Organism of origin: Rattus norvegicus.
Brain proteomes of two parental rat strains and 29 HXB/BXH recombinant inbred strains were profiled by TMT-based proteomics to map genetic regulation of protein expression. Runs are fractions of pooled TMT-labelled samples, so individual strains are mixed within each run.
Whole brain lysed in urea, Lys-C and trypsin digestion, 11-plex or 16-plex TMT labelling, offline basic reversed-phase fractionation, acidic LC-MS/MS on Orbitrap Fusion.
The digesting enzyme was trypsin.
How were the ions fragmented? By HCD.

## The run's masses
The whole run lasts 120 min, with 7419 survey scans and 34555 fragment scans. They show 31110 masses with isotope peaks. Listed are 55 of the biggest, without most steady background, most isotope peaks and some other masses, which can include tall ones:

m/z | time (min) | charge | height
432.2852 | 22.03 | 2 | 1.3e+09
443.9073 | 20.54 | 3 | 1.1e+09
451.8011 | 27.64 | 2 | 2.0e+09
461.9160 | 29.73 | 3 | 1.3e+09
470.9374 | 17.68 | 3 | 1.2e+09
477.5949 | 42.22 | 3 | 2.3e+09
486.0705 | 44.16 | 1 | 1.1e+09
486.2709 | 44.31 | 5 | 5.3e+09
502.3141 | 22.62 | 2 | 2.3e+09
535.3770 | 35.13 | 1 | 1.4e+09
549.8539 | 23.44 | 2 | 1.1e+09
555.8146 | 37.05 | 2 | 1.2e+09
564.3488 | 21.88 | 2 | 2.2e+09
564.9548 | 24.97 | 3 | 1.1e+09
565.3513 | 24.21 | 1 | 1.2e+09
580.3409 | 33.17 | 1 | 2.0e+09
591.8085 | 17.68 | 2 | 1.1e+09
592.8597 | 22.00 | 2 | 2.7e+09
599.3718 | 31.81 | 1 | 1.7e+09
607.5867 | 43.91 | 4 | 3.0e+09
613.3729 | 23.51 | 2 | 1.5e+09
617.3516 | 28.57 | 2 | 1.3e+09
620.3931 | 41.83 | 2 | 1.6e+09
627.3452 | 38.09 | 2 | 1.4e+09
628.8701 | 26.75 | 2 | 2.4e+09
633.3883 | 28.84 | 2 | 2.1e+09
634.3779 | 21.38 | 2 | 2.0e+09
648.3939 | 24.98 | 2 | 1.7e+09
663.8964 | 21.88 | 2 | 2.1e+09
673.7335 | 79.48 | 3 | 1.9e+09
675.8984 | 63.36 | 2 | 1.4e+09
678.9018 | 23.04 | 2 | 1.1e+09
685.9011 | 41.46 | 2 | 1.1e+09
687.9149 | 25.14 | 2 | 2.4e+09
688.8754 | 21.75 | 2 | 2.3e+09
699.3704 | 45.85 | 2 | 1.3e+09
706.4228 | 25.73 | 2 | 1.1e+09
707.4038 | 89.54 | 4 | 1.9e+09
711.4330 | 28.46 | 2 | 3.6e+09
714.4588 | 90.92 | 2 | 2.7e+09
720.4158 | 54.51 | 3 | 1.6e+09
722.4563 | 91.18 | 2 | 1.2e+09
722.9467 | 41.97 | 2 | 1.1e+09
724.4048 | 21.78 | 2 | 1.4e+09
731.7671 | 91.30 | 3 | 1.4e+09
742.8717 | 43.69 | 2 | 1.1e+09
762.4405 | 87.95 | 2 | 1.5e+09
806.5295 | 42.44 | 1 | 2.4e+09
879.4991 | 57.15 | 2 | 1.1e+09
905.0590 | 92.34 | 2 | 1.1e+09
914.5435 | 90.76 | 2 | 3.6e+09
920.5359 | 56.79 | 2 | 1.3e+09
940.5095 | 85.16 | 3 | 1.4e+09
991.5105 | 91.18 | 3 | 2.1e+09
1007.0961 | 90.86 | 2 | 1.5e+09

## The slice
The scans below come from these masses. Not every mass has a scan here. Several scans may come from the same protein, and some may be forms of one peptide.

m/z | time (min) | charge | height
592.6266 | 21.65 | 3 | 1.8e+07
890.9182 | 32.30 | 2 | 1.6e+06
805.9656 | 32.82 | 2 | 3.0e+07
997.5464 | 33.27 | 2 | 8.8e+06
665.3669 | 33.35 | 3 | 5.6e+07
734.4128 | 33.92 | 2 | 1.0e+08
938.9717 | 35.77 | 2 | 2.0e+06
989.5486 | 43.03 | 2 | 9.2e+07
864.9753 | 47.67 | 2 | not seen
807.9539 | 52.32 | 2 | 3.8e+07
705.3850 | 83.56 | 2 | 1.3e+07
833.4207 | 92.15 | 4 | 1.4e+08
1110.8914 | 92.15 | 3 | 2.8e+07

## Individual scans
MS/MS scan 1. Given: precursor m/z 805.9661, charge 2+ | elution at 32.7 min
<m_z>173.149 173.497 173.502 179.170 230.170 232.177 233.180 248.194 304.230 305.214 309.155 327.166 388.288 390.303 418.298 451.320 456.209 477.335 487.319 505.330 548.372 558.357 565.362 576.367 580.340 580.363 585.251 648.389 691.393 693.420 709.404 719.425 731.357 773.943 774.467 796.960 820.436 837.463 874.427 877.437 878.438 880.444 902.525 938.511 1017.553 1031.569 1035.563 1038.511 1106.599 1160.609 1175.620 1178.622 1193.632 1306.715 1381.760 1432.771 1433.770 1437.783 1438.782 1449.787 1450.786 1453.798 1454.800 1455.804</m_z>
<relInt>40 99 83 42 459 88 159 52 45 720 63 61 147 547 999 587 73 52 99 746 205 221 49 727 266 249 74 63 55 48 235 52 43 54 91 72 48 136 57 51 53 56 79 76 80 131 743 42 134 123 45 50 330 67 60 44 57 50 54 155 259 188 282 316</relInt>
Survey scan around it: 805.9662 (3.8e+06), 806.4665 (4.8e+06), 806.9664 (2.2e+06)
Leading candidate: [TMTpro]-ISAPTQEEK[TMTpro]
Assignment confidence: 99%
Protein: Cytohesin-2 (Cyth2, P63035)
Assignments: 451.320 = y1+, 580.363 = y2+, 709.404 = y3+, 837.463 = y4+, 938.511 = y5+, 1035.563 = y6+, 1106.599 = y7+, 1193.632 = y8+, 418.298 = b1+, 505.330 = b2+, 576.367 = b3+, 774.467 = b5+, 902.525 = b6+, 1031.569 = b7+, 1160.609 = b8+, 691.393 = y3-H2O+, 820.436 = y4-NH3+, 1017.553 = y6-H2O+, 1175.620 = y8-H2O+, 487.319 = b2-H2O+, 558.357 = b3-H2O+, 390.303 = a1+, 477.335 = a2+, 548.372 = a3+, 796.960 = precursor-H2O++, 309.155 = int PTQ-H2O, 327.166 = int PTQ, 456.209 = int PTQE, 585.251 = int PTQEE, 305.214 = whole tag

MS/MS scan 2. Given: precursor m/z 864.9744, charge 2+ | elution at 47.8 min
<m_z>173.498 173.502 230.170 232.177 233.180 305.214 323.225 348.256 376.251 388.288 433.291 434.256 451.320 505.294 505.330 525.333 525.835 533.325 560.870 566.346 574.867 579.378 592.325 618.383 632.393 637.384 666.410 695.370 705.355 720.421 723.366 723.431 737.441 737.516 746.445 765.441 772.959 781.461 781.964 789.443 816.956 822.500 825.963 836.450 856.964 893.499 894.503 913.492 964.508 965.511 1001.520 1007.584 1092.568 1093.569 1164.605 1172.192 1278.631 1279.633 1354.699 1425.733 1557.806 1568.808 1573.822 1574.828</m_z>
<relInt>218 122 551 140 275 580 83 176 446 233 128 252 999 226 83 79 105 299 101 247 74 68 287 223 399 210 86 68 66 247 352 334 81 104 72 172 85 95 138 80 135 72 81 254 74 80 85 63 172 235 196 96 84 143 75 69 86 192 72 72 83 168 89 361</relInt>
Leading candidate: [TMTpro]-AESMLQQADK[TMTpro]
Assignment confidence: 99%
Protein: Plastin-3 (Pls3, Q63598)
Assignments: 451.320 = y1+, 566.346 = y2+, 637.384 = y3+, 765.441 = y4+, 893.499 = y5+, 376.251 = b1+, 505.294 = b2+, 592.325 = b3+, 723.366 = b4+, 836.450 = b5+, 964.508 = b6+, 1092.568 = b7+, 1278.631 = b9+, 705.355 = b4-H2O+, 348.256 = a1+, 695.370 = a4+, 305.214 = whole tag, 894.503 = y5+ isotope

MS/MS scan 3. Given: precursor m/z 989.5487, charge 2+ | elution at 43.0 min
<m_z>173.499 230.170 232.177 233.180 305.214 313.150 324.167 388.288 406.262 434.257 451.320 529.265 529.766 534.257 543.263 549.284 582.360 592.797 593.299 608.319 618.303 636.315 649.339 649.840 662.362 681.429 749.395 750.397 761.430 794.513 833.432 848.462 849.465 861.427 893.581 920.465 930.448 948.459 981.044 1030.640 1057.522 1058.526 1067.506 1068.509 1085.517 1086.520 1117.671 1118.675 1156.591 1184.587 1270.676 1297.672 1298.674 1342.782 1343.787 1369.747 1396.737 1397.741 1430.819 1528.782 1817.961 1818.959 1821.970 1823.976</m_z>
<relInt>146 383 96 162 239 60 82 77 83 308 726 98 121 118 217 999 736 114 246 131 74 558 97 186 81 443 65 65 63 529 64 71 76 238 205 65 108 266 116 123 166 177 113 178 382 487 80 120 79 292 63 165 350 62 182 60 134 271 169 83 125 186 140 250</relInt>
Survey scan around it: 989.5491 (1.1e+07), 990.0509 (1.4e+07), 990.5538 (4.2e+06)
Leading candidate: [TMTpro]-EDSPQSHVLVMK[TMTpro]
Assignment confidence: 99%
Protein: Sodium/potassium-transporting ATPase subunit alpha-2 (Atp1a2, P06686)
Assignments: 451.320 = y1+, 582.360 = y2+, 681.429 = y3+, 794.513 = y4+, 893.581 = y5+, 1030.640 = y6+, 1117.671 = y7+, 1342.782 = y9+, 434.257 = b1+, 549.284 = b2+, 636.315 = b3+, 861.427 = b5+, 948.459 = b6+, 1085.517 = b7+, 543.263 = b7++, 1184.587 = b8+, 592.797 = b8++, 1297.672 = b9+, 649.339 = b9++, 1396.737 = b10+, 618.303 = b3-H2O+, 930.448 = b6-H2O+, 1067.506 = b7-H2O+, 534.257 = b7-H2O++, 406.262 = a1+, 608.319 = a3+, 833.432 = a5+, 920.465 = a6+, 1057.522 = a7+, 1156.591 = a8+, 981.044 = precursor-NH3++, 313.150 = int SPQ, 324.167 = int SHV, 662.362 = int PQSHVL, 305.214 = whole tag, 1058.526 = a7+ isotope, 1086.520 = b7+ isotope

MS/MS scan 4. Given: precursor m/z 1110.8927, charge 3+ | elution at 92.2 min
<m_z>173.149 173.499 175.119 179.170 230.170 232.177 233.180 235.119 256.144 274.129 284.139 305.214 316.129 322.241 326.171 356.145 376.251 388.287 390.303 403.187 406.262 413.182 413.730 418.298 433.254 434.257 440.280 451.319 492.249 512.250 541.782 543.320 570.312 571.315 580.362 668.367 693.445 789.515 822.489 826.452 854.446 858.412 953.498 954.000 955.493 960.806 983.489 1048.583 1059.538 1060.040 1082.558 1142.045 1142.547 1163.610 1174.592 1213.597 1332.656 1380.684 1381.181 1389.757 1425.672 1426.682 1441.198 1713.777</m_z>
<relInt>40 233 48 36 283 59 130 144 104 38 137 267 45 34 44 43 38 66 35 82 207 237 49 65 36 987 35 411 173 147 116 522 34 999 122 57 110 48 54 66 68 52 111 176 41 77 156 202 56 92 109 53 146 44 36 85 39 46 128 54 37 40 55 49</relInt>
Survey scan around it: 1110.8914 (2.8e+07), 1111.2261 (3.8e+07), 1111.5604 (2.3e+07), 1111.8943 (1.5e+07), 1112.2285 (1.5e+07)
Leading candidate: [TMTpro]-EHPWEVMPDLYFYRDPEEIEK[TMTpro]
Assignment confidence: 99%
Protein: Small ribosomal subunit protein uS2 (Rpsa, P38983)
Assignments: 451.319 = y1+, 580.362 = y2+, 693.445 = y3+, 822.489 = y4+, 1048.583 = y6+, 1163.610 = y7+, 953.498 = y12++, 1059.538 = y14++, 1174.592 = y16++, 1380.684 = y19++, 434.257 = b1+, 571.315 = b2+, 668.367 = b3+, 854.446 = b4+, 983.489 = b5+, 492.249 = b5++, 1082.558 = b6+, 541.782 = b6++, 1213.597 = b7+, 1425.672 = b9+, 1142.045 = b15++, 406.262 = a1+, 543.320 = a2+, 826.452 = a4+, 955.493 = a5+, 235.119 = int HP, 256.144 = int PW-CO, 284.139 = int PW, 316.129 = int WE, 326.171 = int PDL, 356.145 = int PEE, 413.182 = int PWE, 512.250 = int PWEV, 305.214 = whole tag, 954.000 = y12++ isotope, 1060.040 = y14++ isotope, 1381.181 = y19++ isotope, 1426.682 = b9+ isotope

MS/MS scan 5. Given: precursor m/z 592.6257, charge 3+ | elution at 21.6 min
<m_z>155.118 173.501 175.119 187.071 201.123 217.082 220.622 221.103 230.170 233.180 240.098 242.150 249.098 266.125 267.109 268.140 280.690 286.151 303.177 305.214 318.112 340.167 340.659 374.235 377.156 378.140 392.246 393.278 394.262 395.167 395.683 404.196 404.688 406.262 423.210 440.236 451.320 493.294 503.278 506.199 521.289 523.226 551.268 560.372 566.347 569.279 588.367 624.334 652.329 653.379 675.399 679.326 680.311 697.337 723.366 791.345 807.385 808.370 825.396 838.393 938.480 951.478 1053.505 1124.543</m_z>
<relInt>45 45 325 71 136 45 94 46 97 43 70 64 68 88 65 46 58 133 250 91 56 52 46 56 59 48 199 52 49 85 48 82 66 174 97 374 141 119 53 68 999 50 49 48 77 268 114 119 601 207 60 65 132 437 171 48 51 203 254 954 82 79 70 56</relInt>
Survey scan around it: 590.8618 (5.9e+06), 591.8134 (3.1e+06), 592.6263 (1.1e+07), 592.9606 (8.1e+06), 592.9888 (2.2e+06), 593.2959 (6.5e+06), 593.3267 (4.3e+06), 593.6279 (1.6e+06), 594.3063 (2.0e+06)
Leading candidate: [TMTpro]-SEMADLQQEHQR
Assignment confidence: 99%
Protein: Kinesin-like protein (Kif3a, A0A8I6AP89)
Assignments: 175.119 = y1+, 303.177 = y2+, 440.236 = y3+, 220.622 = y3++, 569.279 = y4+, 697.337 = y5+, 825.396 = y6+, 938.480 = y7+, 1053.505 = y8+, 1124.543 = y9+, 392.246 = b1+, 521.289 = b2+, 652.329 = b3+, 723.366 = b4+, 838.393 = b5+, 951.478 = b6+, 286.151 = y2-NH3+, 423.210 = y3-NH3+, 551.268 = y4-H2O+, 679.326 = y5-H2O+, 680.311 = y5-NH3+, 340.167 = y5-H2O++, 340.659 = y5-NH3++, 807.385 = y6-H2O+, 808.370 = y6-NH3+, 404.196 = y6-H2O++, 404.688 = y6-NH3++, 503.278 = b2-H2O+, 493.294 = a2+, 624.334 = a3+, 187.071 = int AD, 242.150 = int LQ, 249.098 = int EH-H2O, 266.125 = int HQ, 267.109 = int EH, 318.112 = int MAD, 377.156 = int QEH-H2O, 395.167 = int QEH, 523.226 = int QQEH, 305.214 = whole tag

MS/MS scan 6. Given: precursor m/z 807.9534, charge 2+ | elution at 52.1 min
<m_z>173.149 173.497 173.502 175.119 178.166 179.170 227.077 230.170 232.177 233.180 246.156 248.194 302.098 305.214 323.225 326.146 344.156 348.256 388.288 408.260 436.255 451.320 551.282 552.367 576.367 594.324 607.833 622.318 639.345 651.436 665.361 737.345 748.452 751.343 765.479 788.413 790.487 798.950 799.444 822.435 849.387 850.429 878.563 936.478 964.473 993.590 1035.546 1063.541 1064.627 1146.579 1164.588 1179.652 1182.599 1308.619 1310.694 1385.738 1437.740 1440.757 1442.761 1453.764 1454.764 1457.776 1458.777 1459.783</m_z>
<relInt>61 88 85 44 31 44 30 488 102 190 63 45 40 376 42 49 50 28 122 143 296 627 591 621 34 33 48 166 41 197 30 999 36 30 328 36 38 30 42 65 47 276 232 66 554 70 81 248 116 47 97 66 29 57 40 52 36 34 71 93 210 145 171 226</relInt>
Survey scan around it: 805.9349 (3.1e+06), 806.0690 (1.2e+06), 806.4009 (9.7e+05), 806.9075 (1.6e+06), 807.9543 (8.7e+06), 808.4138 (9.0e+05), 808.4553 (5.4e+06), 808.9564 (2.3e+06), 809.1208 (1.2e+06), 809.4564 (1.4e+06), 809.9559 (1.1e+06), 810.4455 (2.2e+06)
Leading candidate: [TMTpro]-MDADINVTK[TMTpro]
Assignment confidence: 99%
Protein: Formin-binding protein 1 (Fnbp1, Q8R511)
Assignments: 451.320 = y1+, 552.367 = y2+, 651.436 = y3+, 765.479 = y4+, 878.563 = y5+, 993.590 = y6+, 1064.627 = y7+, 1179.652 = y8+, 436.255 = b1+, 551.282 = b2+, 622.318 = b3+, 737.345 = b4+, 850.429 = b5+, 964.473 = b6+, 1063.541 = b7+, 1164.588 = b8+, 748.452 = y4-NH3+, 1146.579 = b8-H2O+, 408.260 = a1+, 594.324 = a3+, 822.435 = a5+, 936.478 = a6+, 1035.546 = a7+, 798.950 = precursor-H2O++, 799.444 = precursor-NH3++, 302.098 = int DAD, 305.214 = whole tag

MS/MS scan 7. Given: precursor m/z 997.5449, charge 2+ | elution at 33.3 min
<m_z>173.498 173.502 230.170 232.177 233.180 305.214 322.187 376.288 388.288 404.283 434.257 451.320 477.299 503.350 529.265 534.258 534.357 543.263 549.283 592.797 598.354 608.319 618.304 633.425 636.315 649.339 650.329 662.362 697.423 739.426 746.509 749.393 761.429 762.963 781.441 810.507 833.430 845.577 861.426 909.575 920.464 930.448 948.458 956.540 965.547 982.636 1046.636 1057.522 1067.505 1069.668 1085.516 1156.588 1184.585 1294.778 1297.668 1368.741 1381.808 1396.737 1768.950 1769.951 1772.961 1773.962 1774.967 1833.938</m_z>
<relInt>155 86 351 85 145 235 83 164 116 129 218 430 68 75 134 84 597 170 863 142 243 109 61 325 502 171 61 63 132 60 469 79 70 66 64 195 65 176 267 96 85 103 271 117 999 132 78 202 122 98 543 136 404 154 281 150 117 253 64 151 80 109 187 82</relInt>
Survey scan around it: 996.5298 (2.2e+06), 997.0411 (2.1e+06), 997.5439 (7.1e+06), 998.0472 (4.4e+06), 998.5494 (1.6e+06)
Compared with scan 3, the neutral mass is about 15.99 Da heavier. The peaks in common include that scan's b7+, b7++, b8+, b8++, b9+, b9++, b10+ and y1+. Moved by the same mass: that scan's y2+ to 598.354, y3+ to 697.423, y4+ to 810.507, y5+ to 909.575, y6+ to 1046.636.
Leading candidate: [TMTpro]-EDSPQSHVLVM[Oxidation]K[TMTpro]
Assignment confidence: 99%
Protein: Sodium/potassium-transporting ATPase subunit alpha-2 (Atp1a2, P06686)
Assignments: 451.320 = y1+, 598.354 = y2+, 697.423 = y3+, 810.507 = y4+, 909.575 = y5+, 1046.636 = y6+, 434.257 = b1+, 549.283 = b2+, 636.315 = b3+, 861.426 = b5+, 948.458 = b6+, 1085.516 = b7+, 543.263 = b7++, 1184.585 = b8+, 592.797 = b8++, 1297.668 = b9+, 649.339 = b9++, 1396.737 = b10+, 534.357 = y2-CH4SO+, 633.425 = y3-CH4SO+, 746.509 = y4-CH4SO+, 845.577 = y5-CH4SO+, 982.636 = y6-CH4SO+, 1069.668 = y7-CH4SO+, 1294.778 = y9-CH4SO+, 1381.808 = y10-CH4SO+, 618.304 = b3-H2O+, 930.448 = b6-H2O+, 1067.505 = b7-H2O+, 534.258 = b7-H2O++, 608.319 = a3+, 833.430 = a5+, 920.464 = a6+, 1057.522 = a7+, 1156.588 = a8+, 1368.741 = a10+, 965.547 = precursor-CH4SO++, 662.362 = int PQSHVL, 305.214 = whole tag

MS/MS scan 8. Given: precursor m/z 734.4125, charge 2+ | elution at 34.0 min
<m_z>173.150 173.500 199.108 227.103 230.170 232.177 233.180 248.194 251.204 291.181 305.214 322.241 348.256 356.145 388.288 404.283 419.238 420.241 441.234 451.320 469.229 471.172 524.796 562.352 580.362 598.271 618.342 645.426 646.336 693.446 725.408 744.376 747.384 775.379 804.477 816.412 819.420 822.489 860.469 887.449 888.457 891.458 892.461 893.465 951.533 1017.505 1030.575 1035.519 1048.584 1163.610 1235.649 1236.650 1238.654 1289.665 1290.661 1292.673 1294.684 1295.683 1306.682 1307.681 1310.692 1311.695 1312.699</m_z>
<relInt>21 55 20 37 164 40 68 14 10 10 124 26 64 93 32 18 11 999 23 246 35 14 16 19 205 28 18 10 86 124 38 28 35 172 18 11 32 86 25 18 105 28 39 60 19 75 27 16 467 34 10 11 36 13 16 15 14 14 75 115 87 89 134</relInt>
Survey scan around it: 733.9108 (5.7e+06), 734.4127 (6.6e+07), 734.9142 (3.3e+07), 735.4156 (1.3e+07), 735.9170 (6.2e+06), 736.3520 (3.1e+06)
Against scan 4, this peptide measures about 1862.85 Da lighter. The peaks in common include that scan's y1+, y2+, y3+, y4+ and y6+.
Leading candidate: [TMTpro]-DPEEIEK[TMTpro]
Assignment confidence: 85%
Not ruled out: [TMTpro]-DPEELEK[TMTpro], probability 15%
The I/L forms fit the peaks equally well.
Protein: Small ribosomal subunit protein uS2 (Rpsa, P38983) (or a close relative)
Assignments (top candidate): 451.320 = y1+, 580.362 = y2+, 693.446 = y3+, 822.489 = y4+, 951.533 = y5+, 1048.584 = y6+, 524.796 = y6++, 420.241 = b1+, 646.336 = b3+, 775.379 = b4+, 888.457 = b5+, 1017.505 = b6+, 562.352 = y2-H2O+, 804.477 = y4-H2O+, 1030.575 = y6-H2O+, 618.342 = a3+, 747.384 = a4+, 860.469 = a5+, 725.408 = precursor-H2O++, 199.108 = int PE-CO, 227.103 = int PE, 356.145 = int PEE, 469.229 = int PEEI, 598.271 = int PEEIE, 305.214 = whole tag

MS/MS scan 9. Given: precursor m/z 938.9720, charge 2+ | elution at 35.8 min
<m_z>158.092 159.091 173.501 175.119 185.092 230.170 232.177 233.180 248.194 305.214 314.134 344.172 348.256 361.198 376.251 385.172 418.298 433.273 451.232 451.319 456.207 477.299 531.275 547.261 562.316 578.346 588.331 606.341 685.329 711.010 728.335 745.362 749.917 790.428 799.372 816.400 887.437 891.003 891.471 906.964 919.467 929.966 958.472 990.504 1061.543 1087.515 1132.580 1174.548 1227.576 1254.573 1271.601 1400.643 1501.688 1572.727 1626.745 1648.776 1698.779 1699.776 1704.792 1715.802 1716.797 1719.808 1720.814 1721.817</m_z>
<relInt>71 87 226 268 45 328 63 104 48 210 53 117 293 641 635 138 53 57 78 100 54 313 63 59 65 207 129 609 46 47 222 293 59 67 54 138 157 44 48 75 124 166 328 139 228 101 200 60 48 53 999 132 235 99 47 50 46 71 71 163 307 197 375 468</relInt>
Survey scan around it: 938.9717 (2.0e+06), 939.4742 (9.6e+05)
Leading candidate: [TMTpro]-ATEPSEAAAPTGEWR
Assignment confidence: 99%
Protein: Metal transporter (Cnnm3, D4ACK7)
Assignments: 175.119 = y1+, 361.198 = y2+, 547.261 = y4+, 745.362 = y6+, 816.400 = y7+, 887.437 = y8+, 958.472 = y9+, 1087.515 = y10+, 1174.548 = y11+, 1271.601 = y12+, 1400.643 = y13+, 1501.688 = y14+, 376.251 = b1+, 477.299 = b2+, 606.341 = b3+, 790.428 = b5+, 919.467 = b6+, 990.504 = b7+, 1061.543 = b8+, 1132.580 = b9+, 158.092 = y1-NH3+, 344.172 = y2-NH3+, 728.335 = y6-NH3+, 799.372 = y7-NH3+, 1254.573 = y12-NH3+, 588.331 = b3-H2O+, 348.256 = a1+, 578.346 = a3+, 891.471 = a6+, 929.966 = precursor-H2O++, 185.092 = int PS, 314.134 = int EPS, 385.172 = int PSEA, 456.207 = int PSEAA, 159.091 = imm. W, 305.214 = whole tag

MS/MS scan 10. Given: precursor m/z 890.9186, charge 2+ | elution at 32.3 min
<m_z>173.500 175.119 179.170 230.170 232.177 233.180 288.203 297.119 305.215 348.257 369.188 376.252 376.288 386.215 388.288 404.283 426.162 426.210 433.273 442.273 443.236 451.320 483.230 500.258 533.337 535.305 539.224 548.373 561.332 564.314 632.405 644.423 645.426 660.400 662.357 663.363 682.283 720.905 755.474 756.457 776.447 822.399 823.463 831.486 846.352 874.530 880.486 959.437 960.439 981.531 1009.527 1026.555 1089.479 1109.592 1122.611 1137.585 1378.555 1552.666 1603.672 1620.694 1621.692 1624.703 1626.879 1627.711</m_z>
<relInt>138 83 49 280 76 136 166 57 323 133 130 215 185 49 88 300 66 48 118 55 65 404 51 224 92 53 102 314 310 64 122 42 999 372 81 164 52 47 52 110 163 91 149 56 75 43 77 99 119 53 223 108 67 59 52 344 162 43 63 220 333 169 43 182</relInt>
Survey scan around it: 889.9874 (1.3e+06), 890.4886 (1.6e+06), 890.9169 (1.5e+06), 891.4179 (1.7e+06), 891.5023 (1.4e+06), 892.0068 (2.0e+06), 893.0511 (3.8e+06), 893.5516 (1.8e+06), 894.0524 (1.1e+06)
Leading candidate: [TMTpro]-VC[Carbamidomethyl]EELGC[Carbamidomethyl]EGGPGGR
Assignment confidence: 99%
Protein: ATP-dependent RNA helicase DHX29 (Dhx29, D3ZHW0)
Assignments: 175.119 = y1+, 386.215 = y4+, 443.236 = y5+, 500.258 = y6+, 846.352 = y9+, 959.437 = y10+, 404.283 = b1+, 564.314 = b2+, 822.399 = b4+, 369.188 = y4-NH3+, 426.210 = y5-NH3+, 483.230 = y6-NH3+, 376.288 = a1+, 305.215 = whole tag, 960.439 = y10+ isotope

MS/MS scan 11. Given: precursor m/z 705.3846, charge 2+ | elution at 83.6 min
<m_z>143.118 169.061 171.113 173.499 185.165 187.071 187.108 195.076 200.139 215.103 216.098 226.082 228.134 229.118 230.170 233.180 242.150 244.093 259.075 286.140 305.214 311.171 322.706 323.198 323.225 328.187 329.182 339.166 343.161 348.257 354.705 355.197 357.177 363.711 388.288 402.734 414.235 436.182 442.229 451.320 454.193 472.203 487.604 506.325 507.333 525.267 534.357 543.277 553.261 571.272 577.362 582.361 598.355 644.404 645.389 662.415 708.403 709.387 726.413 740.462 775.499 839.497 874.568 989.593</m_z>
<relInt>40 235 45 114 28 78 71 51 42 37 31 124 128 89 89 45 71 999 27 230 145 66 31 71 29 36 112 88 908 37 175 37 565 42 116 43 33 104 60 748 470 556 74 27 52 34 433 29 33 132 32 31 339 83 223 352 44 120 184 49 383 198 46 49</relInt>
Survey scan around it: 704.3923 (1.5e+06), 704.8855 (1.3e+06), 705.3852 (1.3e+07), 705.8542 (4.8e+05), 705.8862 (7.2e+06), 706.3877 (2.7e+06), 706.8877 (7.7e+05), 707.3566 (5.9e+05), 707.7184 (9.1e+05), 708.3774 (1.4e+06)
Leading candidate: [Acetyl]-SGGLDVLQM[Oxidation]K[TMTpro]
Assignment confidence: 99%
Protein: Small ribosomal subunit protein uS2 (Rpsa, P38983)
Assignments: 451.320 = y1+, 598.355 = y2+, 726.413 = y3+, 839.497 = y4+, 187.071 = b2+, 244.093 = b3+, 357.177 = b4+, 472.203 = b5+, 571.272 = b6+, 534.357 = y2-CH4SO+, 662.415 = y3-CH4SO+, 708.403 = y3-H2O+, 709.387 = y3-NH3+, 775.499 = y4-CH4SO+, 874.568 = y5-CH4SO+, 989.593 = y6-CH4SO+, 169.061 = b2-H2O+, 226.082 = b3-H2O+, 339.166 = b4-H2O+, 454.193 = b5-H2O+, 553.261 = b6-H2O+, 216.098 = a3+, 329.182 = a4+, 543.277 = a6+, 143.118 = int GL-CO, 171.113 = int GL, 187.108 = int DV-CO, 215.103 = int DV, 228.134 = int GGL, 229.118 = int LD, 242.150 = int LQ, 286.140 = int GLD, 328.187 = int LDV, 343.161 = int GGLD, 305.214 = whole tag

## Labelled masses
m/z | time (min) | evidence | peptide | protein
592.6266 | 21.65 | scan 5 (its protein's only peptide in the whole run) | [TMTpro]-SEMADLQQEHQR | Kif3a (rests on one peptide)
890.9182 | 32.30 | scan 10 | [TMTpro]-VC[Carbamidomethyl]EELGC[Carbamidomethyl]EGGPGGR | Dhx29
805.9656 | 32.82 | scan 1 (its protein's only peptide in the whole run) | [TMTpro]-ISAPTQEEK[TMTpro] | Cyth2 (rests on one peptide)
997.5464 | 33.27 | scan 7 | [TMTpro]-EDSPQSHVLVM[Oxidation]K[TMTpro] | Atp1a2
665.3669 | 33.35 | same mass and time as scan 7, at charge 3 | [TMTpro]-EDSPQSHVLVM[Oxidation]K[TMTpro] | Atp1a2
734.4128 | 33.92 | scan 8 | [TMTpro]-DPEEIEK[TMTpro] | Rpsa (or a close relative)
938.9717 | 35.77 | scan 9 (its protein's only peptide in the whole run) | [TMTpro]-ATEPSEAAAPTGEWR | Cnnm3 (rests on one peptide)
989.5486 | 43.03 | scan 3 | [TMTpro]-EDSPQSHVLVMK[TMTpro] | Atp1a2
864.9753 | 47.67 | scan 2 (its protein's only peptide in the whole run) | [TMTpro]-AESMLQQADK[TMTpro] | Pls3 (rests on one peptide)
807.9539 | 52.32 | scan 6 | [TMTpro]-MDADINVTK[TMTpro] | Fnbp1
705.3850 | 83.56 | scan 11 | [Acetyl]-SGGLDVLQM[Oxidation]K[TMTpro] | Rpsa
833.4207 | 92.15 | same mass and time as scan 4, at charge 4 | [TMTpro]-EHPWEVMPDLYFYRDPEEIEK[TMTpro] | Rpsa
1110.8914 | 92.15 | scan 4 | [TMTpro]-EHPWEVMPDLYFYRDPEEIEK[TMTpro] | Rpsa

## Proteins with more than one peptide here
- Scans 4, 8 and 11: 3 peptides of Small ribosomal subunit protein uS2 (Rpsa, P38983). These scans cover residues 2-11 and 192-212 of its 295 residues. 1 of the peptides could also come from a close relative.